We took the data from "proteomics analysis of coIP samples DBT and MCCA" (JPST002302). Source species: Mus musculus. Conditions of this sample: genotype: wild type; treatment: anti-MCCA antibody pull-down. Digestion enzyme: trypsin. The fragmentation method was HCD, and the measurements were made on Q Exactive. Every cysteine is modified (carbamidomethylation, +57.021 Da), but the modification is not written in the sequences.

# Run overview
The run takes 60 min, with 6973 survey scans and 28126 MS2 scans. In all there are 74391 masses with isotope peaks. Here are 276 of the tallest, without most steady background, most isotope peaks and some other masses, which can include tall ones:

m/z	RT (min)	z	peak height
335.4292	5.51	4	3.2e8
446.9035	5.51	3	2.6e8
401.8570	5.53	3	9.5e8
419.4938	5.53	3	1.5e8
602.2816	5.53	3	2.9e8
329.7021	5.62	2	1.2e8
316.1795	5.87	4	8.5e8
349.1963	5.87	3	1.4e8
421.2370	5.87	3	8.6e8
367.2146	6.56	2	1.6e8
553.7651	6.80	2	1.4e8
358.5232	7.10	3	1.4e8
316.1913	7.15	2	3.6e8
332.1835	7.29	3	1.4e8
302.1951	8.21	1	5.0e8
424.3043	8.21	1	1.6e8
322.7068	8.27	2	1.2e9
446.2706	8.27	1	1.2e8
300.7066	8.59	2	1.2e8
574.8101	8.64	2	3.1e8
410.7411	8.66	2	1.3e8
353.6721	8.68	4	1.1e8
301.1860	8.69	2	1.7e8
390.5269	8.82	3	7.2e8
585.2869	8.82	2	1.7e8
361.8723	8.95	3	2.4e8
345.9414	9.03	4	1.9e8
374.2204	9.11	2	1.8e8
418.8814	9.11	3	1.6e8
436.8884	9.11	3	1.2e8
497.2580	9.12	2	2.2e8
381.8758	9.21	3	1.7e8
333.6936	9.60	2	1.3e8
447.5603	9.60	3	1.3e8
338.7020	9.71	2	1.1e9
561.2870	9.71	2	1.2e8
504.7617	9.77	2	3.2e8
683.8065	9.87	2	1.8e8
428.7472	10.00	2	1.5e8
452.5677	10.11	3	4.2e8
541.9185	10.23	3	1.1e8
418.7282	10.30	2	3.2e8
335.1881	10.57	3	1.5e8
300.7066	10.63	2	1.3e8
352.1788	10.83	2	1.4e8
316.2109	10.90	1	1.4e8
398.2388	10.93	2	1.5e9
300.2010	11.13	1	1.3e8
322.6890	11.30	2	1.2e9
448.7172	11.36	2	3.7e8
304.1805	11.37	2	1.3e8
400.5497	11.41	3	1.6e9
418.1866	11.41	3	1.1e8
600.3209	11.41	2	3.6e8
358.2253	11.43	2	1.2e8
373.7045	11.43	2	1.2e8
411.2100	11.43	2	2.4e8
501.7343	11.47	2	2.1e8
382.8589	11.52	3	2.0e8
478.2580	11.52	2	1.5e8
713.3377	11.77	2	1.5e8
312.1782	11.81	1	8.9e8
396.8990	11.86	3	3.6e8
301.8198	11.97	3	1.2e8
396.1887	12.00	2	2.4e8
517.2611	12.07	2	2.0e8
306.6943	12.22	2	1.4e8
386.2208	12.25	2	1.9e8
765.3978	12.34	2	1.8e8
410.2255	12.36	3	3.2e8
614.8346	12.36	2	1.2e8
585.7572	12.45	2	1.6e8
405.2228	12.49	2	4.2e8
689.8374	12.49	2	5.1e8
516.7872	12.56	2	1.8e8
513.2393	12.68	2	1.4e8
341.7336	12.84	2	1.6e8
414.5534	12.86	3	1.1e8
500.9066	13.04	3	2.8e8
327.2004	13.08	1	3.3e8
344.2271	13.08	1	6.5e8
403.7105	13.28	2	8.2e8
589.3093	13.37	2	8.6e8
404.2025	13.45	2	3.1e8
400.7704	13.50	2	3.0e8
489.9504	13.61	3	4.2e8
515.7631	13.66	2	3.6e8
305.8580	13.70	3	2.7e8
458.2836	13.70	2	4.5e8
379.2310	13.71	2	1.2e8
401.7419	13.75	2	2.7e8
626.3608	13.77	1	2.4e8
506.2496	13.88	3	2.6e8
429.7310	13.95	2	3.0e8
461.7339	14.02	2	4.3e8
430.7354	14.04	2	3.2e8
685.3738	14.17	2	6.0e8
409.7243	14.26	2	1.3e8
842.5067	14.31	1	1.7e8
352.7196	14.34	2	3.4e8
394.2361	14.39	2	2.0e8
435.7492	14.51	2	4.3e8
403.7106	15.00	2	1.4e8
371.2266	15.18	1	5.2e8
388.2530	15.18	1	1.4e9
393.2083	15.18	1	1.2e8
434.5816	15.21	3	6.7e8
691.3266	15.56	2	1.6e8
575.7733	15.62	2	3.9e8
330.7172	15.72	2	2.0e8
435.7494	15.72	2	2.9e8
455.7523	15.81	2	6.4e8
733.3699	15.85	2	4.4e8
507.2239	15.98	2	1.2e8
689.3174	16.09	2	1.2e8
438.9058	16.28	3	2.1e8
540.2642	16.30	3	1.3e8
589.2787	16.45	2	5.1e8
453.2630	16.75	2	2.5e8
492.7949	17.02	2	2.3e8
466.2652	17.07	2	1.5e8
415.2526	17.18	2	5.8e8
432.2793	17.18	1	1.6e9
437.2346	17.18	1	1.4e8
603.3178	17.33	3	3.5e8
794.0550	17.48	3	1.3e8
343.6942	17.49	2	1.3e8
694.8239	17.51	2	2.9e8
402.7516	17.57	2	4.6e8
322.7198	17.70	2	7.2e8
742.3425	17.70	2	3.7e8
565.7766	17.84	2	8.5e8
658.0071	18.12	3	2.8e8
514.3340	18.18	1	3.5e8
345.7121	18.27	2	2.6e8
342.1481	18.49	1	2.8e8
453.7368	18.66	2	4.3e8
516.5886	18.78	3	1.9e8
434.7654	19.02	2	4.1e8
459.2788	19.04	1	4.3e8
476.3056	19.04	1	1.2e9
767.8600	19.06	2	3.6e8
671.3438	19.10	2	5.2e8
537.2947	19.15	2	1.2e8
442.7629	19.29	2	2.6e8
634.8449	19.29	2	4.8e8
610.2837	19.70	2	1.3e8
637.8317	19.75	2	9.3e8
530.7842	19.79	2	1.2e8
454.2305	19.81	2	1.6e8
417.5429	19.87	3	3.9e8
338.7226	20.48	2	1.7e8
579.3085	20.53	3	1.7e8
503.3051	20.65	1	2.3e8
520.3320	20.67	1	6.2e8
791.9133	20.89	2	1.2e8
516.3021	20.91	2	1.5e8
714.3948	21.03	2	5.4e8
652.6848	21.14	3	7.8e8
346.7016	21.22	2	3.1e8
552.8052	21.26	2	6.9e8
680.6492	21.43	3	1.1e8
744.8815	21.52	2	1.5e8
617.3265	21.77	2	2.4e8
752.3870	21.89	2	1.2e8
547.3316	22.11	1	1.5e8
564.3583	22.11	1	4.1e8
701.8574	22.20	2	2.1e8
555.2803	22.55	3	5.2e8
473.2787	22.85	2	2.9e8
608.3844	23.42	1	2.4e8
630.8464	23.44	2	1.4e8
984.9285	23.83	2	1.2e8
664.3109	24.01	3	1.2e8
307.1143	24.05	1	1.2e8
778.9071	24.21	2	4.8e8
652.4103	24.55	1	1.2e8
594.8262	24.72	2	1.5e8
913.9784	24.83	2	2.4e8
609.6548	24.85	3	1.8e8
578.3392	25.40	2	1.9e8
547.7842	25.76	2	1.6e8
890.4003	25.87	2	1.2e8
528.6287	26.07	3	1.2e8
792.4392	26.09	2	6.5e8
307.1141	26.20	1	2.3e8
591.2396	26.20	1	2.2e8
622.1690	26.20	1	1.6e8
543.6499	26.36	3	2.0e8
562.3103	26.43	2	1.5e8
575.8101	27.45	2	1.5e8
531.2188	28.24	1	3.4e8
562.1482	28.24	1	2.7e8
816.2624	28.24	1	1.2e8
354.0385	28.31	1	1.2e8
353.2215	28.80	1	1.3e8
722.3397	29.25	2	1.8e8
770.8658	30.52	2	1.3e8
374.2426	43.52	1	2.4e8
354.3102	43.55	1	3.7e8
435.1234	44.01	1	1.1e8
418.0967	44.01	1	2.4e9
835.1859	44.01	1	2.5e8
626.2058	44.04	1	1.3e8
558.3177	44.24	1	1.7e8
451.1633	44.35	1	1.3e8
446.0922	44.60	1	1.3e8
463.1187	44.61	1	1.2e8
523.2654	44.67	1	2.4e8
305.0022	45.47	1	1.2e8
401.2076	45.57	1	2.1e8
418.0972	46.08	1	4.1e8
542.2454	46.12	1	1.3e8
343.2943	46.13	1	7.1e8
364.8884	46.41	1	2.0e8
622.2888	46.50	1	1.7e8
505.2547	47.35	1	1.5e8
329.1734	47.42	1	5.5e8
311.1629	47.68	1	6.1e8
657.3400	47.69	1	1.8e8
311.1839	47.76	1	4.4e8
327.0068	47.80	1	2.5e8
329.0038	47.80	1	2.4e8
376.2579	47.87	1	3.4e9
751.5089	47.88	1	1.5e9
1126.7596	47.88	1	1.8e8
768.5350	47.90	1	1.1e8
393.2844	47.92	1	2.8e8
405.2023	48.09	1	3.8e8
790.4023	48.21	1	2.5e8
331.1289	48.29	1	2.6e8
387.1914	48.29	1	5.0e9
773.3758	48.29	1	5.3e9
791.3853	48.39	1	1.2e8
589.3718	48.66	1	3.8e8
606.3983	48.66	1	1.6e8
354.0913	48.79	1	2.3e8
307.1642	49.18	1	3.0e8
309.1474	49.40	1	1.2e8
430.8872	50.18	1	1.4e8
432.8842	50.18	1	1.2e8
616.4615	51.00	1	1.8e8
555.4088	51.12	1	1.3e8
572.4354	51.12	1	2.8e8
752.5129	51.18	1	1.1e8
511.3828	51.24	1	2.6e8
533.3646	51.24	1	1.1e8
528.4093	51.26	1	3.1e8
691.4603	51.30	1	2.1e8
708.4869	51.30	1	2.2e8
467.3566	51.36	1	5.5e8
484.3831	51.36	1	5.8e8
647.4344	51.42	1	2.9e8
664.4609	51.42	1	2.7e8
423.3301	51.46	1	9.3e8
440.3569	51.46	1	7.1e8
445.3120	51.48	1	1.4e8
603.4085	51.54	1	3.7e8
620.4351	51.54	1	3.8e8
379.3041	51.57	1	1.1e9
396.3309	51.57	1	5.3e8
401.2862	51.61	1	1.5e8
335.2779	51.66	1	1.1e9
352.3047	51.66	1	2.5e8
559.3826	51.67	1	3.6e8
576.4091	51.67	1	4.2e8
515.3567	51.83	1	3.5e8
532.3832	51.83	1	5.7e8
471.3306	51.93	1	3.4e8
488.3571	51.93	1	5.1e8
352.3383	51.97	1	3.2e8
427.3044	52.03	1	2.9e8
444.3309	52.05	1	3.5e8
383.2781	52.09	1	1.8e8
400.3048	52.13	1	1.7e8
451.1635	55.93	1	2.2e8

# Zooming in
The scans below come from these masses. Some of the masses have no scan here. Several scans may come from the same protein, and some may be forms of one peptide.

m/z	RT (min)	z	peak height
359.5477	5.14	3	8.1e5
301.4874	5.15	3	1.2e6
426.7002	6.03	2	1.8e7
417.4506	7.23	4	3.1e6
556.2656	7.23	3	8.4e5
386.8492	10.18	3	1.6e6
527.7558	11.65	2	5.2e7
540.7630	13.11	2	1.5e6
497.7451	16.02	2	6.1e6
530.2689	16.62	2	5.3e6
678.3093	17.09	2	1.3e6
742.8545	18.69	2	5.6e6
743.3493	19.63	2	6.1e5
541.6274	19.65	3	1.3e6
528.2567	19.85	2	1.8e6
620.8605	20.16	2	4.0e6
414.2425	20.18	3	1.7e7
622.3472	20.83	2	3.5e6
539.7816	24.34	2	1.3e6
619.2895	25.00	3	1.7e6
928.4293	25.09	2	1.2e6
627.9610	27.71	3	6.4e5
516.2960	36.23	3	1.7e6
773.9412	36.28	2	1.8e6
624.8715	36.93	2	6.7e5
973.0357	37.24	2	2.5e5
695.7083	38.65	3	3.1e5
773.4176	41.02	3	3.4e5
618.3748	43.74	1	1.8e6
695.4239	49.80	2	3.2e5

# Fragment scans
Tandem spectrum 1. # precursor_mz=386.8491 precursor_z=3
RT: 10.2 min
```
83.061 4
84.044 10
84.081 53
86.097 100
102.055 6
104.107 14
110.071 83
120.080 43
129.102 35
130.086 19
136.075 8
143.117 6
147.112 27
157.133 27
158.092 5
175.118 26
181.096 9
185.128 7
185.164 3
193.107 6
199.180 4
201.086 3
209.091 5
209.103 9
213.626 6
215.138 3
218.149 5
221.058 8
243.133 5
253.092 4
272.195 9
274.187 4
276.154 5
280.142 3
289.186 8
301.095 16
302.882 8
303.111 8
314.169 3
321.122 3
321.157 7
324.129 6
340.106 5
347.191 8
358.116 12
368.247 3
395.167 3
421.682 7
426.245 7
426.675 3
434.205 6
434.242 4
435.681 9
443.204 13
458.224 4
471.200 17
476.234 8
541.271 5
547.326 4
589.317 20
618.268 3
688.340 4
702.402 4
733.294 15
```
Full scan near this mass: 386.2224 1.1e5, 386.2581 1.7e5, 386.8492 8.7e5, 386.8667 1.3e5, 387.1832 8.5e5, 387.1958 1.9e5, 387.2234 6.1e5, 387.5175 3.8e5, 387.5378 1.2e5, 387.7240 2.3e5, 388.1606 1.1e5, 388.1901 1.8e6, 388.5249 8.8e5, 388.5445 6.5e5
Ions assigned:
| m/z | ion |
|---|---|
| 147.112 | y1 |
| 218.149 | y2 |
| 289.186 | y3 |
| 426.245 | y4 |
| 213.626 | y4(2+) |
| 541.271 | y5 |
| 688.340 | y6 |
| 301.095 | b2 |
| 358.116 | b3 |
| 471.200 | b4 |
| 618.268 | b5 |
| 733.294 | b6 |
| 435.681 | b7(2+) |
| 129.102 | y1-H2O |
| 130.086 | y1-NH3 |
| 340.106 | b3-H2O |
| 426.675 | b7-H2O(2+) |
| 443.204 | a4 |
| 209.103 | HA internal |
| 221.058 | M[Dioxidation]G internal |
| 253.092 | DH internal |
| 280.142 | HAA internal |
| 324.129 | DHA internal |
| 395.167 | DHAA internal |
| 84.081 | immonium K-NH3 |
| 86.097 | immonium L/I |
| 110.071 | immonium H |
| 120.080 | immonium F |
Possible peptides:
1. HM[Dioxidation]GLFDHAAK (good)
Source protein: Isocitrate dehydrogenase [NAD] subunit alpha, mitochondrial (Idh3a, Q9D6R2)

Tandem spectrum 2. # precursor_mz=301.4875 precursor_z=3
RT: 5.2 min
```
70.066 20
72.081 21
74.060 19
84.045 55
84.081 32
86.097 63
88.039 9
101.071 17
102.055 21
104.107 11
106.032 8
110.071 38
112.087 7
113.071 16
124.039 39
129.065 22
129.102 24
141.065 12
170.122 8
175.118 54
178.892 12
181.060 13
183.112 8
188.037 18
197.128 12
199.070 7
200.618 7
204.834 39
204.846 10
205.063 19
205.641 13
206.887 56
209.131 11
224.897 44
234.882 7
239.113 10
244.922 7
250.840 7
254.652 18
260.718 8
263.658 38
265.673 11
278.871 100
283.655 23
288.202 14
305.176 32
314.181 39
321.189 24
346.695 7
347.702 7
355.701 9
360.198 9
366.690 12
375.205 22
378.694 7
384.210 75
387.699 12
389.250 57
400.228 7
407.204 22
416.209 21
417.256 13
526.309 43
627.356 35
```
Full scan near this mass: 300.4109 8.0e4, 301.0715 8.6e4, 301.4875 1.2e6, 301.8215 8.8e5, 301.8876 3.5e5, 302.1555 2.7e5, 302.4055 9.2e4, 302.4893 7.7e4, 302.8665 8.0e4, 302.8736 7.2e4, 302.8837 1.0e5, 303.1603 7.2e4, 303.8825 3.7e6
Ions assigned:
| m/z | ion |
|---|---|
| 175.118 | y1 |
| 288.202 | y2 |
| 389.250 | y3 |
| 526.309 | y4 |
| 263.658 | y4(2+) |
| 627.356 | y5 |
| 314.181 | y5(2+) |
| 387.699 | y6(2+) |
| 416.209 | y7(2+) |
| 129.065 | b2 |
| 254.652 | y4-H2O(2+) |
| 305.176 | y5-H2O(2+) |
| 355.701 | y6-CH4SO(2+) |
| 378.694 | y6-H2O(2+) |
| 384.210 | y7-CH4SO(2+) |
| 407.204 | y7-H2O(2+) |
| 101.071 | a2 |
| 74.060 | immonium T |
| 86.097 | immonium L/I |
| 110.071 | immonium H |
| 112.087 | immonium R-NH3 |
Possible peptides:
1. AGM[Oxidation]THTLR (firm)
Source protein: Large ribosomal subunit protein uL3-like (Rpl3l, E9PWZ3)

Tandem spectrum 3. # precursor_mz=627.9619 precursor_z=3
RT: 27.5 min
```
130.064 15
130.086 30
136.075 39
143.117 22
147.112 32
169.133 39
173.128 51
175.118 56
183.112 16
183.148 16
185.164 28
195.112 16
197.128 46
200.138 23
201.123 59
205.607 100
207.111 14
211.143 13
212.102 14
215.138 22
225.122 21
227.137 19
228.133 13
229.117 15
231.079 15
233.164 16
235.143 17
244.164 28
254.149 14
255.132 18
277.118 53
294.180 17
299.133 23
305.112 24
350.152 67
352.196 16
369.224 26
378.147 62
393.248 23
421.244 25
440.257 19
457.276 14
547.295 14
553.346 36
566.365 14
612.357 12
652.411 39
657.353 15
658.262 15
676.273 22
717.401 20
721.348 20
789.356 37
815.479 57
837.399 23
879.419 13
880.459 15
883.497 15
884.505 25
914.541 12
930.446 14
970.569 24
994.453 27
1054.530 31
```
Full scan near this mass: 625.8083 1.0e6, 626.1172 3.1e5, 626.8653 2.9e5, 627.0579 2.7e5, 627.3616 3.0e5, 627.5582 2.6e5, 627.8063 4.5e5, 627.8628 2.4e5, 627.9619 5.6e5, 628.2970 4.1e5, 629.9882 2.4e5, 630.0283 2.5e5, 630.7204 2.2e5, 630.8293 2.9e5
Ions assigned:
| m/z | ion |
|---|---|
| 147.112 | y1 |
| 721.348 | y6 |
| 879.419 | y8 |
| 994.453 | y9 |
| 231.079 | b2 |
| 378.147 | b3 |
| 676.273 | b6 |
| 789.356 | b7 |
| 130.086 | y1-NH3 |
| 457.276 | y4-CH4SO |
| 657.353 | y6-CH4SO |
| 930.446 | y9-CH4SO |
| 658.262 | b6-H2O |
| 350.152 | a3 |
Possible peptides:
1. [Acetyl]-MGFPSNIVDSAAENM[Oxidation]IK (good)
Source protein: Succinate--CoA ligase [ADP-forming] subunit beta, mitochondrial (Sucla2, Q9Z2I9)

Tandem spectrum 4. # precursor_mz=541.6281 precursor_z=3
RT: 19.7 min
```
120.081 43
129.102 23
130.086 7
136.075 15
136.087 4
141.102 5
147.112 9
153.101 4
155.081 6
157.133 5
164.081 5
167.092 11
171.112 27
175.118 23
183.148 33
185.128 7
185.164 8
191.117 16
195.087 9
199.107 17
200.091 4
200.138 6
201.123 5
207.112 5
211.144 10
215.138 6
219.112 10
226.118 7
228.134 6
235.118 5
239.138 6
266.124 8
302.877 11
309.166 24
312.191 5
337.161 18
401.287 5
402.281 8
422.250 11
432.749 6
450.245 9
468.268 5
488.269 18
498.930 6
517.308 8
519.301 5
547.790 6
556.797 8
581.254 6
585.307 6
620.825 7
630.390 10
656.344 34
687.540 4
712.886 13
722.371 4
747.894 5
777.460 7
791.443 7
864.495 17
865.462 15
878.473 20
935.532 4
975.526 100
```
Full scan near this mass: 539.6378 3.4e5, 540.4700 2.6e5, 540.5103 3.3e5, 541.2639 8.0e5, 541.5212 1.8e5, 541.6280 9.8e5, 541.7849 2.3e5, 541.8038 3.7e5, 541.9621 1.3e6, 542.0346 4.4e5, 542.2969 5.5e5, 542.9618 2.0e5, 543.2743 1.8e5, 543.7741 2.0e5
Ions assigned:
| m/z | ion |
|---|---|
| 175.118 | y1 |
| 401.287 | y3 |
| 791.443 | y6 |
| 878.473 | y7 |
| 975.526 | y8 |
| 488.269 | y8(2+) |
| 556.797 | y9(2+) |
| 585.307 | y10(2+) |
| 620.825 | y11(2+) |
| 656.344 | y12(2+) |
| 712.886 | y13(2+) |
| 199.107 | b2 |
| 312.191 | b3 |
| 547.790 | y9-H2O(2+) |
| 171.112 | a2 |
| 266.124 | AGH internal |
| 337.161 | AAGH internal |
Possible peptides:
1. TPIAAGHPSM[Dioxidation]NLLLR (good)
Source protein: Isocitrate dehydrogenase [NAD] subunit alpha, mitochondrial (Idh3a, Q9D6R2)

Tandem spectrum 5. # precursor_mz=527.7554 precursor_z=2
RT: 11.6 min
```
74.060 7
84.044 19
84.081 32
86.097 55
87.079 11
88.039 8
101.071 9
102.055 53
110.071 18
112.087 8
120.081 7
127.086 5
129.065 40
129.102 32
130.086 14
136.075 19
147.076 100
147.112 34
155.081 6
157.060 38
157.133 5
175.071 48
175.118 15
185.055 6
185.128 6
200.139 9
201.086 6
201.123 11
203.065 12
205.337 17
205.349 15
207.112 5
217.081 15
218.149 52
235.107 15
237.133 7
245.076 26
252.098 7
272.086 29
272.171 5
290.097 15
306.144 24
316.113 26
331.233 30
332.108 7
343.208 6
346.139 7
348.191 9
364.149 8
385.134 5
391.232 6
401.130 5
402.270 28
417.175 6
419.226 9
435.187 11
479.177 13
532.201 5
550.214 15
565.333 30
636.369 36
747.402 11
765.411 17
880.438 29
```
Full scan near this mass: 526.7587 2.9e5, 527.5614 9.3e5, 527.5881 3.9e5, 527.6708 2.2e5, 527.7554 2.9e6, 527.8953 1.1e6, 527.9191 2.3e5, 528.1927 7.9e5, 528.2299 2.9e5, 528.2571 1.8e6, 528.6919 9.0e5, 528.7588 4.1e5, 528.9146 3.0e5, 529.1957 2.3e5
Ions assigned:
| m/z | ion |
|---|---|
| 147.112 | y1 |
| 218.149 | y2 |
| 331.233 | y3 |
| 402.270 | y4 |
| 565.333 | y5 |
| 636.369 | y6 |
| 765.411 | y7 |
| 880.438 | y8 |
| 175.071 | b2 |
| 290.097 | b3 |
| 129.102 | y1-H2O |
| 130.086 | y1-NH3 |
| 200.139 | y2-H2O |
| 201.123 | y2-NH3 |
| 747.402 | y7-H2O |
| 157.060 | b2-H2O |
| 272.086 | b3-H2O |
| 401.130 | b4-H2O |
| 147.076 | a2 |
| 157.133 | AI-CO internal |
| 185.055 | SD-H2O internal |
| 185.128 | AI internal |
| 201.086 | EA internal |
| 203.065 | SD internal |
| 207.112 | AY-CO internal |
| 217.081 | DE-CO internal |
| 235.107 | AY internal |
| 245.076 | DE internal |
| 306.144 | AYA internal |
| 316.113 | DEA internal |
| 332.108 | SDE internal |
| 346.139 | EAY-H2O internal |
| 348.191 | YAI internal |
| 364.149 | EAY internal |
| 419.226 | AYAI internal |
| 435.187 | EAYA internal |
| 479.177 | DEAY internal |
| 84.044 | immonium E-H2O |
| 84.081 | immonium K-NH3 |
| 86.097 | immonium L/I |
| 88.039 | immonium D |
| 102.055 | immonium E |
| 136.075 | immonium Y |
Possible peptides:
1. SSDEAYAIAK (firm)
Source protein: Succinate--CoA ligase [ADP-forming] subunit beta, mitochondrial (Sucla2, Q9Z2I9)

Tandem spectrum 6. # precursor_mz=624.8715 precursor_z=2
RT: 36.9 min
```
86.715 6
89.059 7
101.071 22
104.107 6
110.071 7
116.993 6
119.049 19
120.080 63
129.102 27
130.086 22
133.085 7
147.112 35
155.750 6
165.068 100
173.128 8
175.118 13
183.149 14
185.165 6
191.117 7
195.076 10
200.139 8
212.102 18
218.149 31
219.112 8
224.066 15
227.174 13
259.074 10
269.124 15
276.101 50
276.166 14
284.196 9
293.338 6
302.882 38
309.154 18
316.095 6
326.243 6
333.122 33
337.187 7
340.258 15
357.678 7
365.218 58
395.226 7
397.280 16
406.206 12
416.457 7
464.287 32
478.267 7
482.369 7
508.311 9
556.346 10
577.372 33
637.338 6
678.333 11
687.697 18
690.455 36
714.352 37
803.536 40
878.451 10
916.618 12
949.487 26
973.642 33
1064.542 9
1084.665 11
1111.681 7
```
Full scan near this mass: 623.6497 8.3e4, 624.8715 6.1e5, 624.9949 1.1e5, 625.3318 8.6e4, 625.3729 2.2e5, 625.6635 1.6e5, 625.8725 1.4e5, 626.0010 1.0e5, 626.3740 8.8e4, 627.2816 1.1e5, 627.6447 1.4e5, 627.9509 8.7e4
Ions assigned:
| m/z | ion |
|---|---|
| 147.112 | y1 |
| 218.149 | y2 |
| 365.218 | y3 |
| 464.287 | y4 |
| 577.372 | y5 |
| 690.455 | y6 |
| 803.536 | y7 |
| 916.618 | y8 |
| 973.642 | y9 |
| 276.101 | b2 |
| 333.122 | b3 |
| 129.102 | y1-H2O |
| 130.086 | y1-NH3 |
| 200.139 | y2-H2O |
| 1084.665 | y10-NH3 |
| 212.102 | b2-CH4SO |
| 259.074 | b2-NH3 |
| 269.124 | b3-CH4SO |
| 316.095 | b3-NH3 |
| 191.117 | FA-CO internal |
| 219.112 | FA internal |
| 227.174 | LL internal |
| 284.196 | GLL internal |
| 326.243 | LLV internal |
| 340.258 | LLL internal |
| 397.280 | GLLL internal |
| 101.071 | immonium Q |
| 120.080 | immonium F |
Possible peptides:
1. M[Oxidation]QGLLLLVFAK (firm)
Source protein: Inositol polyphosphate 5-phosphatase K (Inpp5k, Q8C5L6)

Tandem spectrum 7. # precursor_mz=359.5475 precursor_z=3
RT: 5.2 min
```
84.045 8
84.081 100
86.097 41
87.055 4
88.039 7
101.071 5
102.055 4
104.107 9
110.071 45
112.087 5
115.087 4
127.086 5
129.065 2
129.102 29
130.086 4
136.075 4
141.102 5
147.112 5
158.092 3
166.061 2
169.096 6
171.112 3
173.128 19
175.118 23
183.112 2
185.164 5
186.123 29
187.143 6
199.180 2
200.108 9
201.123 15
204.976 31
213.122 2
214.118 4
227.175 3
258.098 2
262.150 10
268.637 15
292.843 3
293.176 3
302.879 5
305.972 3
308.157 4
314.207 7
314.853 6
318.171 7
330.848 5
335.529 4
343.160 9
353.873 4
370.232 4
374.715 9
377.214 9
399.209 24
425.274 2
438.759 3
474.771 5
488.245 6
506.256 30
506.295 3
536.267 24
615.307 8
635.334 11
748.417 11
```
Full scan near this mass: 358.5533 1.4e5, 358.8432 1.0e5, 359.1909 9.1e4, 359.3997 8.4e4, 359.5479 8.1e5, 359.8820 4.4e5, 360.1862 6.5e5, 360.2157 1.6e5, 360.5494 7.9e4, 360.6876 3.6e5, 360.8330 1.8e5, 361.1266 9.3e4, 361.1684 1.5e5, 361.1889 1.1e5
Ions assigned:
| m/z | ion |
|---|---|
| 175.118 | y1 |
| 262.150 | y2 |
| 399.209 | y3 |
| 200.108 | y3(2+) |
| 536.267 | y4 |
| 268.637 | y4(2+) |
| 635.334 | y5 |
| 318.171 | y5(2+) |
| 748.417 | y6 |
| 374.715 | y6(2+) |
| 474.771 | y8(2+) |
| 158.092 | y1-NH3 |
| 425.274 | b4-NH3 |
| 353.873 | parent-NH3(3+) |
| 314.207 | SLL internal |
| 84.081 | immonium K-NH3 |
| 86.097 | immonium L/I |
| 110.071 | immonium H |
| 112.087 | immonium R-NH3 |
Possible peptides:
1. KSLLVHHSR (firm)
Source protein: Large ribosomal subunit protein uL3-like (Rpl3l, E9PWZ3)

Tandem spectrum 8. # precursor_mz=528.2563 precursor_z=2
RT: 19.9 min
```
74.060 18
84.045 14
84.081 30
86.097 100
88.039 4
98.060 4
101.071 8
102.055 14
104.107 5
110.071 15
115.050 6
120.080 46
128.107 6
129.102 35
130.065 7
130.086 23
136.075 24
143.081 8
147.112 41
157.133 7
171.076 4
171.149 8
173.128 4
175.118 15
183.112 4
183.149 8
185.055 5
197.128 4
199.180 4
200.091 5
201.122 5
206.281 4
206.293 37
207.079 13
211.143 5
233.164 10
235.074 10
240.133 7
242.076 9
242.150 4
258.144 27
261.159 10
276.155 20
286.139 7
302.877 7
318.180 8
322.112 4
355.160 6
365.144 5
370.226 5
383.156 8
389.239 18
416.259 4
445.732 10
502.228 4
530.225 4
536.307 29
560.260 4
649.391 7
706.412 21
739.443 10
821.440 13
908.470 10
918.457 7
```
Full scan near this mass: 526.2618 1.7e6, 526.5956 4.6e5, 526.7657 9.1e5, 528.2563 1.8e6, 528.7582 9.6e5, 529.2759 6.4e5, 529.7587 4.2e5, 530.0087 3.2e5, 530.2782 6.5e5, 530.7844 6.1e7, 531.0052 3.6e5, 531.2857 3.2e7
Ions assigned:
| m/z | ion |
|---|---|
| 147.112 | y1 |
| 276.155 | y2 |
| 389.239 | y3 |
| 536.307 | y4 |
| 649.391 | y5 |
| 706.412 | y6 |
| 821.440 | y7 |
| 908.470 | y8 |
| 235.074 | b2 |
| 129.102 | y1-H2O |
| 130.086 | y1-NH3 |
| 258.144 | y2-H2O |
| 445.732 | y8-H2O(2+) |
| 171.076 | b2-CH4SO |
| 207.079 | a2 |
| 233.164 | LF-CO internal |
| 261.159 | LF internal |
| 286.139 | DGL internal |
| 318.180 | GLF internal |
| 84.081 | immonium K-NH3 |
| 86.097 | immonium L/I |
| 88.039 | immonium D |
| 120.080 | immonium F |
Possible peptides:
1. M[Oxidation]SDGLFLQ[Deamidated]K (firm)
Source protein: Isocitrate dehydrogenase [NAD] subunit alpha, mitochondrial (Idh3a, Q9D6R2)

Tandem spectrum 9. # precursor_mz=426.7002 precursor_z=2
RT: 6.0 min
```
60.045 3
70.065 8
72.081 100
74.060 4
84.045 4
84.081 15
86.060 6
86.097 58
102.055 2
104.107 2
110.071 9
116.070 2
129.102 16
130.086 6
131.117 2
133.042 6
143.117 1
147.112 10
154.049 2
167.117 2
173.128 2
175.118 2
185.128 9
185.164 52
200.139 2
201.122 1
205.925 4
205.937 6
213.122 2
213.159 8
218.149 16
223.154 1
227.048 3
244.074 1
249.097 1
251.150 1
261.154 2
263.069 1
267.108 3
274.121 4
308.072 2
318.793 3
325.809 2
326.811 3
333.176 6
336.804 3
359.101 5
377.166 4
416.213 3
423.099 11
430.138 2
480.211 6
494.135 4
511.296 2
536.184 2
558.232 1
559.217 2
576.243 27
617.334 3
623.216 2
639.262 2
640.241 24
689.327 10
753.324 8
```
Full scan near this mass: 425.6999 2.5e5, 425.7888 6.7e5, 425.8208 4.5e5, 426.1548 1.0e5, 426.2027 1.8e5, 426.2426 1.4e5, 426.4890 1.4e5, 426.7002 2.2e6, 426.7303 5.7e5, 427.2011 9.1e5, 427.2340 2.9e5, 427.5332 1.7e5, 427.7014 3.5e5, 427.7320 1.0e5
Ions assigned:
| m/z | ion |
|---|---|
| 147.112 | y1 |
| 218.149 | y2 |
| 333.176 | y3 |
| 480.211 | y4 |
| 640.241 | y5 |
| 753.324 | y6 |
| 377.166 | y6(2+) |
| 213.159 | b2 |
| 129.102 | y1-H2O |
| 130.086 | y1-NH3 |
| 200.139 | y2-H2O |
| 201.122 | y2-NH3 |
| 416.213 | y4-CH4SO |
| 576.243 | y5-CH4SO |
| 623.216 | y5-NH3 |
| 689.327 | y6-CH4SO |
| 185.164 | a2 |
| 263.069 | M[Oxidation]D internal |
| 274.121 | LC internal |
| 308.072 | CM[Oxidation] internal |
| 423.099 | CM[Oxidation]D internal |
| 494.135 | CM[Oxidation]DA internal |
| 536.184 | LCM[Oxidation]D internal |
| 72.081 | immonium V |
| 84.081 | immonium K-NH3 |
| 86.097 | immonium L/I |
| 133.042 | immonium C(cam) |
Possible peptides:
1. VLCM[Oxidation]DAK (firm)
Source protein: Succinate--CoA ligase [ADP-forming] subunit beta, mitochondrial (Sucla2, Q9Z2I9)

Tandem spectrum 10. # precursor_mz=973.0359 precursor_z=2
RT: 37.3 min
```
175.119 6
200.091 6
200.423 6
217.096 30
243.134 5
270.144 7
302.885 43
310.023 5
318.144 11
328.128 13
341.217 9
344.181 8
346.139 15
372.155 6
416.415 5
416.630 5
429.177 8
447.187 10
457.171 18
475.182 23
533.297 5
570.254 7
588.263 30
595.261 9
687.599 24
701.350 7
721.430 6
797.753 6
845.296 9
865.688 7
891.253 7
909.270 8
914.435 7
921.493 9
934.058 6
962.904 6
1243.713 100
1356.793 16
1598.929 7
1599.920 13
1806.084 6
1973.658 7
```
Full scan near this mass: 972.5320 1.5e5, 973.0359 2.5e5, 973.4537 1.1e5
Ions assigned: no assignments
Possible peptides: no reliable match

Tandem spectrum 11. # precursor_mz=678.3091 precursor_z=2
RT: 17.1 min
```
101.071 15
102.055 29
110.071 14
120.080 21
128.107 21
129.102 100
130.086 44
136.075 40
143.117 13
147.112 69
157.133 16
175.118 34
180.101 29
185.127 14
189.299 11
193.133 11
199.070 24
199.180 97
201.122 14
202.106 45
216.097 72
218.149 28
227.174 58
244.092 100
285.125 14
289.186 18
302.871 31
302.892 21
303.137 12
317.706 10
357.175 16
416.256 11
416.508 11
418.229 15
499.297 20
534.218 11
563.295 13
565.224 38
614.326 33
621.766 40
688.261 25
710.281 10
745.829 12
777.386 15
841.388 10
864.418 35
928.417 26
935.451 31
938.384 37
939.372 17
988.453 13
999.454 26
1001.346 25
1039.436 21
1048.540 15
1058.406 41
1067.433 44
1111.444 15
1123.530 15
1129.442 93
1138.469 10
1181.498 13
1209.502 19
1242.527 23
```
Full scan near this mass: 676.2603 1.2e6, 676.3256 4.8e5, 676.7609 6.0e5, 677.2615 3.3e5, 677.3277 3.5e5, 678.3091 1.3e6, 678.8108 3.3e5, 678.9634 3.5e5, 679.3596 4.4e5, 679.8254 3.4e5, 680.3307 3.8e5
Ions assigned:
| m/z | ion |
|---|---|
| 147.112 | y1 |
| 218.149 | y2 |
| 289.186 | y3 |
| 418.229 | y4 |
| 1058.406 | y9 |
| 1129.442 | y10 |
| 565.224 | y10(2+) |
| 1242.527 | y11 |
| 621.766 | y11(2+) |
| 227.174 | b2 |
| 710.281 | b6 |
| 938.384 | b8 |
| 1067.433 | b9 |
| 1138.469 | b10 |
| 1209.502 | b11 |
| 129.102 | y1-H2O |
| 130.086 | y1-NH3 |
| 201.122 | y2-NH3 |
| 199.180 | a2 |
| 1039.436 | a9 |
| 102.055 | immonium E |
Possible peptides:
1. ILACDDLDEAAK with a sodium ion in place of a proton (+21.982 Da); the site is not settled (good)
Source protein: Succinate--CoA ligase [ADP-forming] subunit beta, mitochondrial (Sucla2, Q9Z2I9)

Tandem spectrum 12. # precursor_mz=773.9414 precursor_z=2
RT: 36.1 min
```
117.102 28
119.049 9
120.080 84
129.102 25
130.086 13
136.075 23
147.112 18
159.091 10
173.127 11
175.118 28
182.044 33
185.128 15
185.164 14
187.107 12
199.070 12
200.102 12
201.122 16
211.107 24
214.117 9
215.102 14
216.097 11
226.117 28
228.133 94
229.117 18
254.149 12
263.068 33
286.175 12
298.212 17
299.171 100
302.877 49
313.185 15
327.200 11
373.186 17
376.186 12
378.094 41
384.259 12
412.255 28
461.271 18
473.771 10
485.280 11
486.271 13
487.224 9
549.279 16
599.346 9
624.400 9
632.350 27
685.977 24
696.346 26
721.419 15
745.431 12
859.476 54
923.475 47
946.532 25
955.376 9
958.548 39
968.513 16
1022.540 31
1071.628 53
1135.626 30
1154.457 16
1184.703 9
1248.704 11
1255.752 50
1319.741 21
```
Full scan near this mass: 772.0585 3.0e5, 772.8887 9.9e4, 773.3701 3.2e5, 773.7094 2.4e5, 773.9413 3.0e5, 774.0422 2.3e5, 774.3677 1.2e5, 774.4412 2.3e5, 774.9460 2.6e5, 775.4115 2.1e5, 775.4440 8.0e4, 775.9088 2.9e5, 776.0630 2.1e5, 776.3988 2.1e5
Ions assigned:
| m/z | ion |
|---|---|
| 175.118 | y1 |
| 549.279 | y5 |
| 696.346 | y6 |
| 923.475 | y8 |
| 1022.540 | y9 |
| 1135.626 | y10 |
| 1248.704 | y11 |
| 1319.741 | y12 |
| 228.133 | b2 |
| 299.171 | b3 |
| 412.255 | b4 |
| 624.400 | b6 |
| 485.280 | y5-CH4SO |
| 632.350 | y6-CH4SO |
| 745.431 | y7-CH4SO |
| 859.476 | y8-CH4SO |
| 958.548 | y9-CH4SO |
| 1071.628 | y10-CH4SO |
| 1184.703 | y11-CH4SO |
| 1255.752 | y12-CH4SO |
| 211.107 | b2-NH3 |
| 721.419 | b7-NH3 |
| 384.259 | a4 |
| 298.212 | AIL internal |
| 313.185 | QAI internal |
| 327.200 | LVN internal |
| 120.080 | immonium F |
Possible peptides:
1. VQAILVNIFGGIM[Oxidation]R (firm)
Source protein: Succinate--CoA ligase [ADP-forming] subunit beta, mitochondrial (Sucla2, Q9Z2I9)

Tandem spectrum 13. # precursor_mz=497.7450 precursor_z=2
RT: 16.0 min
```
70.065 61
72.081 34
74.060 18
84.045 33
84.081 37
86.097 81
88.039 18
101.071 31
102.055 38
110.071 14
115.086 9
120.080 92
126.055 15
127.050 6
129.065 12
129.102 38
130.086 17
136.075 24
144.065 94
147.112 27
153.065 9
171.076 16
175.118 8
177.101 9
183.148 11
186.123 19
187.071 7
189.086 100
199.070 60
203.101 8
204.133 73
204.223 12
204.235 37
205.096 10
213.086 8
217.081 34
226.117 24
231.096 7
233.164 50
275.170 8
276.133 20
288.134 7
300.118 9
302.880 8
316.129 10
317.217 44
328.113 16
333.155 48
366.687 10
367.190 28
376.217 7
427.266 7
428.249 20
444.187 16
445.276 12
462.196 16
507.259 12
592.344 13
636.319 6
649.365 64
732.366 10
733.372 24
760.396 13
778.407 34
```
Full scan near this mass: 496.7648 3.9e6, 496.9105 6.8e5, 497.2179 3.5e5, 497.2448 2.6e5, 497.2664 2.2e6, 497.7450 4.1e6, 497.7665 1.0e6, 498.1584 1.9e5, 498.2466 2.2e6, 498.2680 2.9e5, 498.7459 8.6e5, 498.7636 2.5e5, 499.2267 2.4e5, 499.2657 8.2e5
Ions assigned:
| m/z | ion |
|---|---|
| 147.112 | y1 |
| 204.133 | y2 |
| 317.217 | y3 |
| 445.276 | y4 |
| 592.344 | y5 |
| 649.365 | y6 |
| 778.407 | y7 |
| 217.081 | b2 |
| 129.102 | y1-H2O |
| 130.086 | y1-NH3 |
| 186.123 | y2-H2O |
| 427.266 | y4-H2O |
| 428.249 | y4-NH3 |
| 760.396 | y7-H2O |
| 199.070 | b2-H2O |
| 328.113 | b3-H2O |
| 88.039 | a1 |
| 189.086 | a2 |
| 177.101 | GF-CO internal |
| 187.071 | EG internal |
| 203.101 | TE-CO internal |
| 205.096 | GF internal |
| 213.086 | TE-H2O internal |
| 231.096 | TE internal |
| 276.133 | FQ internal |
| 333.155 | GFQ internal |
| 462.196 | EGFQ internal |
| 74.060 | immonium T |
| 84.045 | immonium E-H2O |
| 84.081 | immonium K-NH3 |
| 86.097 | immonium L/I |
| 101.071 | immonium Q |
| 102.055 | immonium E |
| 120.080 | immonium F |
Possible peptides:
1. DTEGFQIGK (firm)
Source protein: Short/branched chain specific acyl-CoA dehydrogenase, mitochondrial (Acadsb, Q9DBL1)
Probably co-isolated: FIPQMTAGK/2 at m/z 496.76, with y3 275.170, y4 376.217, y5 507.259, y7 732.366

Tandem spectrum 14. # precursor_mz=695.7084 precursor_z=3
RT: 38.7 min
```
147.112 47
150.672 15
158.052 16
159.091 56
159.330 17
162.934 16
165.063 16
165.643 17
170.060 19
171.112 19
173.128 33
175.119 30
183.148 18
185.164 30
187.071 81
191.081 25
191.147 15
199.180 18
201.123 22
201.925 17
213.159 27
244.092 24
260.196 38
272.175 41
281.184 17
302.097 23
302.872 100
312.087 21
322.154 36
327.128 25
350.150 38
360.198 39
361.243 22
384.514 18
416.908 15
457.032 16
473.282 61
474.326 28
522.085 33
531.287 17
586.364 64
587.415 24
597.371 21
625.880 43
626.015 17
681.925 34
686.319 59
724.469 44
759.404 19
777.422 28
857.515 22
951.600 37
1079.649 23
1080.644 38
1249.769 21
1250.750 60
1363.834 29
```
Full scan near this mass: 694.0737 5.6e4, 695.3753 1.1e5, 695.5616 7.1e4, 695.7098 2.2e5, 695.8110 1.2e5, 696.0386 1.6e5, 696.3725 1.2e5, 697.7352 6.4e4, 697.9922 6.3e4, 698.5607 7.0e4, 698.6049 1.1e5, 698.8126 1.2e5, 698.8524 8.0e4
Ions assigned:
| m/z | ion |
|---|---|
| 147.112 | y1 |
| 260.196 | y2 |
| 361.243 | y3 |
| 474.326 | y4 |
| 587.415 | y5 |
| 724.469 | y6 |
| 951.600 | y8 |
| 1080.644 | y9 |
| 597.371 | y10(2+) |
| 1250.750 | y11 |
| 625.880 | y11(2+) |
| 1363.834 | y12 |
| 187.071 | b2 |
| 244.092 | b3 |
| 302.097 | DGE internal |
| 159.091 | immonium W |
Possible peptides:
1. ADGEYWLGLQ[Deamidated]NLHLLTLK (fair)
2. ADGEYWLGLQNLHLLTLK at M+1 (speculative)
The extra dalton could be deamidation or an isotope peak.
Source protein: Microfibril-associated glycoprotein 4 (Mfap4, Q9D1H9)

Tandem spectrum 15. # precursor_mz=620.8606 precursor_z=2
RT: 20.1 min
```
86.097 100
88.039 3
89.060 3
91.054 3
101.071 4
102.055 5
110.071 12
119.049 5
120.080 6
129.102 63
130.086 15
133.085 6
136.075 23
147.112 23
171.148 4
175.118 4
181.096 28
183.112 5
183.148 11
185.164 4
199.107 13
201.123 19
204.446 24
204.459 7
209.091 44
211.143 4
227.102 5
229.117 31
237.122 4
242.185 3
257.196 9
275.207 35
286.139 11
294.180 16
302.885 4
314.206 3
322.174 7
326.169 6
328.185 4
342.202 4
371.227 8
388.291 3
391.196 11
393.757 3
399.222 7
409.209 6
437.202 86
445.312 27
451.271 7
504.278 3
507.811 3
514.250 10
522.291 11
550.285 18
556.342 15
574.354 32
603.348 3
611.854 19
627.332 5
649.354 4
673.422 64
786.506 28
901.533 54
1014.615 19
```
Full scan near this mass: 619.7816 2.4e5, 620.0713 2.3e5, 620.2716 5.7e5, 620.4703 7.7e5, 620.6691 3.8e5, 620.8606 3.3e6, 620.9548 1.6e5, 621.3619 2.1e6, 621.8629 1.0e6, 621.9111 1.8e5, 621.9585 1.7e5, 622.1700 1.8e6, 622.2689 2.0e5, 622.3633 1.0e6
Ions assigned:
| m/z | ion |
|---|---|
| 147.112 | y1 |
| 275.207 | y2 |
| 388.291 | y3 |
| 445.312 | y4 |
| 574.354 | y5 |
| 673.422 | y6 |
| 786.506 | y7 |
| 393.757 | y7(2+) |
| 901.533 | y8 |
| 451.271 | y8(2+) |
| 1014.615 | y9 |
| 507.811 | y9(2+) |
| 556.342 | y10(2+) |
| 227.102 | b2 |
| 129.102 | y1-H2O |
| 130.086 | y1-NH3 |
| 257.196 | y2-H2O |
| 209.091 | b2-H2O |
| 322.174 | b3-H2O |
| 437.202 | b4-H2O |
| 550.285 | b5-H2O |
| 649.354 | b6-H2O |
| 102.055 | a1 |
| 199.107 | a2 |
| 611.854 | parent-H2O(2+) |
| 183.148 | PI-CO internal |
| 201.123 | ID-CO internal |
| 211.143 | PI internal |
| 229.117 | ID internal |
| 242.185 | IK internal |
| 286.139 | VEG internal |
| 326.169 | PID internal |
| 328.185 | DIV internal |
| 342.202 | IDI internal |
| 399.222 | IVEG internal |
| 86.097 | immonium L/I |
| 88.039 | immonium D |
Possible peptides:
1. EPIDIVEGIKK (firm)
Source protein: Succinate--CoA ligase [ADP-forming] subunit beta, mitochondrial (Sucla2, Q9Z2I9)

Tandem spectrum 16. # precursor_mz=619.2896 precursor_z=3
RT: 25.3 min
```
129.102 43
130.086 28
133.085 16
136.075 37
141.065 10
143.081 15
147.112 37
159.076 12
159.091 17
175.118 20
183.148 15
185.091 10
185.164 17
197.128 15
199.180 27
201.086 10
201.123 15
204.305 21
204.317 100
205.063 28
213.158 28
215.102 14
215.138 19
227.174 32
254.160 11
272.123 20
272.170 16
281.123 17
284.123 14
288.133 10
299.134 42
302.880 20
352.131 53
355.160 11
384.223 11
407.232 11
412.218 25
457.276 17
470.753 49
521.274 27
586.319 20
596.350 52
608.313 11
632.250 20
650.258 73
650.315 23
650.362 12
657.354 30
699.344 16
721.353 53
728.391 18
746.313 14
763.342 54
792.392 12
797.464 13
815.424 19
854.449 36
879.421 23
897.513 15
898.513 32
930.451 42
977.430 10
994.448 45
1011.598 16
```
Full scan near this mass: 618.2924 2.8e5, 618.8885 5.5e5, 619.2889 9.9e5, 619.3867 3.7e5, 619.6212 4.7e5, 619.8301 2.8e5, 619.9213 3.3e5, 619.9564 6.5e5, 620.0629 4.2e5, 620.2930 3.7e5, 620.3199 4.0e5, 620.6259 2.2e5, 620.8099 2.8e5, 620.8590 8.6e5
Relative to scan 3, this peptide measures about 26.02 Da lighter. Recurring here: that scan's y1, y6, y8 and y9. Moved by the same mass: scan 3's b2 to 205.063, b3 to 352.131, b6 to 650.258, b7 to 763.342.
Ions assigned:
| m/z | ion |
|---|---|
| 147.112 | y1 |
| 407.232 | y3 |
| 521.274 | y4 |
| 650.315 | y5 |
| 721.353 | y6 |
| 792.392 | y7 |
| 879.421 | y8 |
| 994.448 | y9 |
| 205.063 | b2 |
| 352.131 | b3 |
| 650.258 | b6 |
| 763.342 | b7 |
| 977.430 | b9 |
| 129.102 | y1-H2O |
| 130.086 | y1-NH3 |
| 457.276 | y4-CH4SO |
| 586.319 | y5-CH4SO |
| 657.354 | y6-CH4SO |
| 728.391 | y7-CH4SO |
| 815.424 | y8-CH4SO |
| 930.451 | y9-CH4SO |
| 141.065 | b2-CH4SO |
| 288.133 | b3-CH4SO |
| 632.250 | b6-H2O |
| 699.344 | b7-CH4SO |
| 746.313 | b7-NH3 |
| 272.123 | AAE internal |
| 281.123 | PSN-H2O internal |
| 299.134 | PSN internal |
| 412.218 | PSNI internal |
Possible peptides:
1. M[Oxidation]GFPSNIVDSAAENM[Oxidation]IK (firm)
Source protein: Succinate--CoA ligase [ADP-forming] subunit beta, mitochondrial (Sucla2, Q9Z2I9)

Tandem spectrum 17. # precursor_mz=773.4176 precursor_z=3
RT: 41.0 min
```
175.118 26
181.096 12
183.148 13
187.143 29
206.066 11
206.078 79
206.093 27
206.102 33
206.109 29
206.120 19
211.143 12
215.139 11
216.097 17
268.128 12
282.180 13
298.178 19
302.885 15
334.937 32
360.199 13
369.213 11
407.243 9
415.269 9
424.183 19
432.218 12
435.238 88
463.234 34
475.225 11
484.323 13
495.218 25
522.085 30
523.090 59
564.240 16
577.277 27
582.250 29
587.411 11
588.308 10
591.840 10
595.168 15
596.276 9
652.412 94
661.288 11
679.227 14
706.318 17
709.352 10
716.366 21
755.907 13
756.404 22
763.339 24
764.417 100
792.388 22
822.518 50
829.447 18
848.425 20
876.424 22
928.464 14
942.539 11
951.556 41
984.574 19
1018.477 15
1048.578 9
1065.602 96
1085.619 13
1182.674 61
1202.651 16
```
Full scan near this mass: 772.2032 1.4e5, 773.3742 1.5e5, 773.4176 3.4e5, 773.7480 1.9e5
Ions assigned:
| m/z | ion |
|---|---|
| 587.411 | y5 |
| 984.574 | y8 |
| 1085.619 | y9 |
| 1182.674 | y10 |
| 591.840 | y10(2+) |
| 424.183 | b4 |
| 495.218 | b5 |
| 582.250 | b6 |
| 792.388 | b8 |
| 564.240 | b6-H2O |
| 661.288 | b7-H2O |
Possible peptides:
1. QPSQ[Ammonia-loss]ASPLASSVPTSYFLLTLK (speculative)
2. Q[Ammonia-loss]PSQASPLASSVPTSYFLLTLK (speculative)
Positional isomers that this scan does not fully resolve.
Source protein: Inositol polyphosphate 5-phosphatase K (Inpp5k, Q8C5L6), if the peptide is right

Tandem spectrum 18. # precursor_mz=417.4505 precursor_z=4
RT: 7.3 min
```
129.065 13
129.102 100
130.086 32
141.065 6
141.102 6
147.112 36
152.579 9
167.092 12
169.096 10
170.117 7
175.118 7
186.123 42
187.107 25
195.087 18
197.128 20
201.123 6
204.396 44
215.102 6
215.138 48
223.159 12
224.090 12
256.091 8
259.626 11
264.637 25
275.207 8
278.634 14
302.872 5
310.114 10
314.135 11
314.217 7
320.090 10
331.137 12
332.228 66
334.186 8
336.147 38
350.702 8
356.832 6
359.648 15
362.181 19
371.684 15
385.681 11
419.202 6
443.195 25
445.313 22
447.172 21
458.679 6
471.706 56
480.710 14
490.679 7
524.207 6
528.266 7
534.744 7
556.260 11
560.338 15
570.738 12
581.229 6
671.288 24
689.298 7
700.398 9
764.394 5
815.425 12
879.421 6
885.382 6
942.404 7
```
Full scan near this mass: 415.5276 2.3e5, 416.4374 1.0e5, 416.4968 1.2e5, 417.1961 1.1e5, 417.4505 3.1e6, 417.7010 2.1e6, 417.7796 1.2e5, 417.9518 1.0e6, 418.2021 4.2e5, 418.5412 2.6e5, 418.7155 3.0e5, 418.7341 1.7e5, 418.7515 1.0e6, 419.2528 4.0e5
Ions assigned:
| m/z | ion |
|---|---|
| 147.112 | y1 |
| 275.207 | y2 |
| 332.228 | y3 |
| 445.313 | y4 |
| 223.159 | y4(2+) |
| 560.338 | y5 |
| 764.394 | y7 |
| 879.421 | y8 |
| 689.298 | b6 |
| 480.710 | b9(2+) |
| 129.102 | y1-H2O |
| 130.086 | y1-NH3 |
| 314.217 | y3-H2O |
| 700.398 | y7-CH4SO |
| 815.425 | y8-CH4SO |
| 362.181 | b3-H2O |
| 419.202 | b4-H2O |
| 556.260 | b5-H2O |
| 278.634 | b5-H2O(2+) |
| 671.288 | b6-H2O |
| 336.147 | b6-H2O(2+) |
| 385.681 | b7-H2O(2+) |
| 885.382 | b8-H2O |
| 443.195 | b8-H2O(2+) |
| 942.404 | b9-H2O |
| 471.706 | b9-H2O(2+) |
| 215.138 | a2 |
| 167.092 | HG-CO internal |
| 186.123 | GK internal |
| 187.107 | DV-CO internal |
| 195.087 | HG internal |
| 215.102 | DV internal |
| 310.114 | GHD internal |
| 320.090 | DGM[Oxidation] internal |
| 447.172 | HGHD internal |
Possible peptides:
1. EIHGHDVDGM[Oxidation]DLGKK (firm)
Source protein: Myozenin-2 (Myoz2, Q9JJW5)

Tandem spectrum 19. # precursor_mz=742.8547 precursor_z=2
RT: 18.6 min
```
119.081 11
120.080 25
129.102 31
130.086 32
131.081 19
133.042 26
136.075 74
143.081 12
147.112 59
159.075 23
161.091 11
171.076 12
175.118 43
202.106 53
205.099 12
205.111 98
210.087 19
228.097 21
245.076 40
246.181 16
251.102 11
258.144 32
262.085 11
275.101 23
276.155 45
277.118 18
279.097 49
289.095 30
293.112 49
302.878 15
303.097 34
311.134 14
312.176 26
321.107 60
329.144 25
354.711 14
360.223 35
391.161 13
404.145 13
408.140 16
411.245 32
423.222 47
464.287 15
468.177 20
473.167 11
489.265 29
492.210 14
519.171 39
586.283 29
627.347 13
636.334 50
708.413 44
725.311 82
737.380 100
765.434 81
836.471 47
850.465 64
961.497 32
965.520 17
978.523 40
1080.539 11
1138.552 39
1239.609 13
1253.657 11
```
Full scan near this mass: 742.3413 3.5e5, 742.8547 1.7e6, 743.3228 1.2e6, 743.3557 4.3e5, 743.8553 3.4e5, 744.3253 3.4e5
Ions assigned:
| m/z | ion |
|---|---|
| 147.112 | y1 |
| 246.181 | y2 |
| 360.223 | y3 |
| 489.265 | y4 |
| 636.334 | y5 |
| 737.380 | y6 |
| 850.465 | y7 |
| 978.523 | y8 |
| 1138.552 | y9 |
| 1239.609 | y10 |
| 159.075 | b2 |
| 129.102 | y1-H2O |
| 130.086 | y1-NH3 |
| 961.497 | y8-NH3 |
| 228.097 | b3-H2O |
| 329.144 | b4-H2O |
| 131.081 | a2 |
| 391.161 | FEN internal |
| 492.210 | TFEN internal |
| 120.080 | immonium F |
| 133.042 | immonium C(cam) |
Possible peptides:
1. ASSTCQLTFENVK (firm)
Source protein: Short/branched chain specific acyl-CoA dehydrogenase, mitochondrial (Acadsb, Q9DBL1)

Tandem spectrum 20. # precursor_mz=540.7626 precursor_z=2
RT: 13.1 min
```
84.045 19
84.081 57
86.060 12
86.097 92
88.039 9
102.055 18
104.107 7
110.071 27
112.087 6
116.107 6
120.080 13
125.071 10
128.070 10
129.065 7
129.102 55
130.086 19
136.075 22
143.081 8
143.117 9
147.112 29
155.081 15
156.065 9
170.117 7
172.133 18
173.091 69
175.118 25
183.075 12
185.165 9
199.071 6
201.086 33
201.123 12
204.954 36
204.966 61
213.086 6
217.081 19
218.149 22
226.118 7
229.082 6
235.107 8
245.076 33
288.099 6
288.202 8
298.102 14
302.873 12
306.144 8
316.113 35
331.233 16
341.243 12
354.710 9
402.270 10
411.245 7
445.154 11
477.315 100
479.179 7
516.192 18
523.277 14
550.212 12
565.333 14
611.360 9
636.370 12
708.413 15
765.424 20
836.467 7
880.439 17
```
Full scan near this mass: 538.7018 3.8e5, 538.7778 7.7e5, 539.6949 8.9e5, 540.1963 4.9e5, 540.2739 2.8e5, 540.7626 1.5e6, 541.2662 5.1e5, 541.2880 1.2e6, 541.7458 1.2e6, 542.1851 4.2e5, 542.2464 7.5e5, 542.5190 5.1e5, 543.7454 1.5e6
Against scan 5, the neutral mass is about 26.01 Da heavier. The peaks in common include that scan's y1, y2, y3, y4, y5, y6 and y8. Moved by the same mass: that scan's b2 to 201.086, b3 to 316.113.
Ions assigned:
| m/z | ion |
|---|---|
| 147.112 | y1 |
| 218.149 | y2 |
| 331.233 | y3 |
| 402.270 | y4 |
| 565.333 | y5 |
| 636.370 | y6 |
| 880.439 | y8 |
| 201.086 | b2 |
| 316.113 | b3 |
| 445.154 | b4 |
| 516.192 | b5 |
| 129.102 | y1-H2O |
| 130.086 | y1-NH3 |
| 201.123 | y2-NH3 |
| 183.075 | b2-H2O |
| 298.102 | b3-H2O |
| 86.060 | a1 |
| 173.091 | a2 |
| 306.144 | AYA internal |
| 479.179 | DEAY internal |
| 84.045 | immonium E-H2O |
| 84.081 | immonium K-NH3 |
| 86.097 | immonium L/I |
| 88.039 | immonium D |
| 102.055 | immonium E |
| 136.075 | immonium Y |
Possible peptides:
1. [Delta:H(2)C(2)]-SSDEAYAIAK (good)
Source protein: Succinate--CoA ligase [ADP-forming] subunit beta, mitochondrial (Sucla2, Q9Z2I9)

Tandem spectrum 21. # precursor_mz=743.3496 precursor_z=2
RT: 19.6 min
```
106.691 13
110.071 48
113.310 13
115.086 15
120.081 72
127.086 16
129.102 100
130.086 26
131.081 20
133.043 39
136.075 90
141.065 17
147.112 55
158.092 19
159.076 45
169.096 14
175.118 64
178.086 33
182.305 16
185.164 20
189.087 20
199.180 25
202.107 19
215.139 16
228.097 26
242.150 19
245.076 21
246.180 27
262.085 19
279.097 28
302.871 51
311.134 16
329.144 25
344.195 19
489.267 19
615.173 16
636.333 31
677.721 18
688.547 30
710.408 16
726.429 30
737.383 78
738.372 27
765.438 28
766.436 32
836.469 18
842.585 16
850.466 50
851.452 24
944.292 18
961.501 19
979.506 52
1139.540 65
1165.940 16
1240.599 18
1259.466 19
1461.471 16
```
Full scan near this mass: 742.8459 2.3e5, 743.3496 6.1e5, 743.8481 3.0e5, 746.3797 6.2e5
Against scan 19, the neutral mass is about 0.99 Da heavier. Recurring here: scan 19's b2, y1, y2, y4, y5, y6 and y7. Moved by the same mass: that scan's y8 to 979.506, y9 to 1139.540.
Ions assigned:
| m/z | ion |
|---|---|
| 147.112 | y1 |
| 246.180 | y2 |
| 489.267 | y4 |
| 636.333 | y5 |
| 737.383 | y6 |
| 850.466 | y7 |
| 979.506 | y8 |
| 1139.540 | y9 |
| 159.076 | b2 |
| 129.102 | y1-H2O |
| 130.086 | y1-NH3 |
| 961.501 | y8-H2O |
| 141.065 | b2-H2O |
| 228.097 | b3-H2O |
| 329.144 | b4-H2O |
| 131.081 | a2 |
| 120.081 | immonium F |
| 133.043 | immonium C(cam) |
Possible peptides:
1. ASSTCQ[Deamidated]LTFENVK (firm)
Source protein: Short/branched chain specific acyl-CoA dehydrogenase, mitochondrial (Acadsb, Q9DBL1)

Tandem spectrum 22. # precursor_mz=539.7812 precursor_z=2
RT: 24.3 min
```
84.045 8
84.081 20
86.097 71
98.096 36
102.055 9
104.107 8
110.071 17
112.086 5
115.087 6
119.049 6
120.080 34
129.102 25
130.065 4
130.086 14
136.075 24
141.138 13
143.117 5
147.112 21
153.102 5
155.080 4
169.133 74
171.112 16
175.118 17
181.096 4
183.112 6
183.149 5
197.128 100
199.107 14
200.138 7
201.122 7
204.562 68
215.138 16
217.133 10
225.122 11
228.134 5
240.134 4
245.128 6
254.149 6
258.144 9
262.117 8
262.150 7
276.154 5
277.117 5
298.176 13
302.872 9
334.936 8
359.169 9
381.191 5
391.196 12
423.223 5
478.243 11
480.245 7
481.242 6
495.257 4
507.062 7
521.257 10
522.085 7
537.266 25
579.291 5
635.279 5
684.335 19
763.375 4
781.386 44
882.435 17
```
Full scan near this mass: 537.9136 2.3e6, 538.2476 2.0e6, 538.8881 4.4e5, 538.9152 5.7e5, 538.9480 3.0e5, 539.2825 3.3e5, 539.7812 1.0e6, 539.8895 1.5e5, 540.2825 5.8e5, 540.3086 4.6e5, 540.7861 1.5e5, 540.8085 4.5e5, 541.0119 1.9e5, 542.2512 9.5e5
Ions assigned:
| m/z | ion |
|---|---|
| 147.112 | y1 |
| 276.154 | y2 |
| 423.223 | y3 |
| 480.245 | y4 |
| 537.266 | y5 |
| 684.335 | y6 |
| 781.386 | y7 |
| 391.196 | y7(2+) |
| 882.435 | y8 |
| 197.128 | b2 |
| 298.176 | b3 |
| 129.102 | y1-H2O |
| 130.086 | y1-NH3 |
| 258.144 | y2-H2O |
| 763.375 | y7-H2O |
| 98.096 | a1 |
| 169.133 | a2 |
| 171.112 | TP-CO internal |
| 181.096 | TP-H2O internal |
| 199.107 | TP internal |
| 217.133 | PF-CO internal |
| 245.128 | PF internal |
| 262.117 | FGG internal |
| 277.117 | FE internal |
| 359.169 | PFGG internal |
| 635.279 | PFGGFE internal |
| 84.045 | immonium E-H2O |
| 84.081 | immonium K-NH3 |
| 102.055 | immonium E |
| 120.080 | immonium F |
Possible peptides:
1. [Delta:H(2)C(2)]-VATPFGGFEK (good)
Source protein: Myozenin-2 (Myoz2, Q9JJW5)

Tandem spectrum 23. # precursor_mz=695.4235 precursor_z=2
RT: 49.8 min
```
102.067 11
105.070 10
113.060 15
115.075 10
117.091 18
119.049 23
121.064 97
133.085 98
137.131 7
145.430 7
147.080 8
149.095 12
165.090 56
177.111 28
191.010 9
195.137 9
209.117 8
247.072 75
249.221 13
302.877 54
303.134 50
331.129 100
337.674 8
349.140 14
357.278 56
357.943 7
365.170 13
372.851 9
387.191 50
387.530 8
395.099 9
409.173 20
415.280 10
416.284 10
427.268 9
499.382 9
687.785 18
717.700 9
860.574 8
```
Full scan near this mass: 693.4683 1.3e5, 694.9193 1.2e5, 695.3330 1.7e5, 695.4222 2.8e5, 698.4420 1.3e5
Ions assigned: no assignments
Possible peptides: unknown

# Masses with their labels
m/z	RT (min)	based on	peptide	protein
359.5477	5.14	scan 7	KSLLVHHSR	Rpl3l
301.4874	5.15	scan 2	AGM[Oxidation]THTLR	Rpl3l
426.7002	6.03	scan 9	VLCM[Oxidation]DAK	Sucla2
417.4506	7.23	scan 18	EIHGHDVDGM[Oxidation]DLGKK	Myoz2
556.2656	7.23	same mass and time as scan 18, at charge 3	EIHGHDVDGM[Oxidation]DLGKK	Myoz2
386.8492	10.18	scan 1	HM[Dioxidation]GLFDHAAK	Idh3a
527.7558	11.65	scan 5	SSDEAYAIAK	Sucla2
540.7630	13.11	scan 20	[Delta:H(2)C(2)]-SSDEAYAIAK	Sucla2
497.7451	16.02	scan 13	DTEGFQIGK	Acadsb
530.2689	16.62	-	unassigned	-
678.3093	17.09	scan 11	ILACDDLDEAAK plus a sodium ion in place of a proton (+21.982 Da), site not determined	Sucla2
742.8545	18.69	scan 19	ASSTCQLTFENVK	Acadsb
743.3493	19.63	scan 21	ASSTCQ[Deamidated]LTFENVK	Acadsb
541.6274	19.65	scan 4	TPIAAGHPSM[Dioxidation]NLLLR	Idh3a
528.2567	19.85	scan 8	M[Oxidation]SDGLFLQ[Deamidated]K	Idh3a
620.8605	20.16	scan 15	EPIDIVEGIKK	Sucla2
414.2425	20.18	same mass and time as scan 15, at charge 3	EPIDIVEGIKK	Sucla2
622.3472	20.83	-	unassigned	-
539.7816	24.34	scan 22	[Delta:H(2)C(2)]-VATPFGGFEK	Myoz2
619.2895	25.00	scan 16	M[Oxidation]GFPSNIVDSAAENM[Oxidation]IK	Sucla2
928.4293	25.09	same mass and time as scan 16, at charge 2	M[Oxidation]GFPSNIVDSAAENM[Oxidation]IK	Sucla2
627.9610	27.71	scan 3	[Acetyl]-MGFPSNIVDSAAENM[Oxidation]IK	Sucla2
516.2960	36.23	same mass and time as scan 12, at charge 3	VQAILVNIFGGIM[Oxidation]R	Sucla2
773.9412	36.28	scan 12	VQAILVNIFGGIM[Oxidation]R	Sucla2
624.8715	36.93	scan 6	M[Oxidation]QGLLLLVFAK	Inpp5k
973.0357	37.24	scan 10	unassigned	-
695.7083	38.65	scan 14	ADGEYWLGLQ[Deamidated]NLHLLTLK (uncertain)	Mfap4
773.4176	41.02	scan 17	QPSQ[Ammonia-loss]ASPLASSVPTSYFLLTLK (only a guess)	Inpp5k, if the peptide is right
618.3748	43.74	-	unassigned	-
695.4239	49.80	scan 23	unassigned	-

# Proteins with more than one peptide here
- Scans 1, 4 and 8: 3 peptides of Isocitrate dehydrogenase [NAD] subunit alpha, mitochondrial (Idh3a, Q9D6R2). These scans cover residues 101-115, 206-214 and 317-326 of its 366 residues.
- Scans 2 and 7: 2 peptides of Large ribosomal subunit protein uL3-like (Rpl3l, E9PWZ3). These scans cover residues 51-58 and 349-357 of its 407 residues.
- Scans 3, 5, 9, 11, 12, 15, 16 and 20: 6 peptides of Succinate--CoA ligase [ADP-forming] subunit beta, mitochondrial (Sucla2, Q9Z2I9). These scans cover residues 79-88, 206-216, 226-242, 268-274, 370-383 and 427-438 of its 463 residues.
- Scans 13, 19 and 21: 2 peptides of Short/branched chain specific acyl-CoA dehydrogenase, mitochondrial (Acadsb, Q9DBL1). These scans cover residues 240-248 and 257-269 of its 432 residues.
- Scans 18 and 22: 2 peptides of Myozenin-2 (Myoz2, Q9JJW5). These scans cover residues 21-35 and 188-197 of its 264 residues.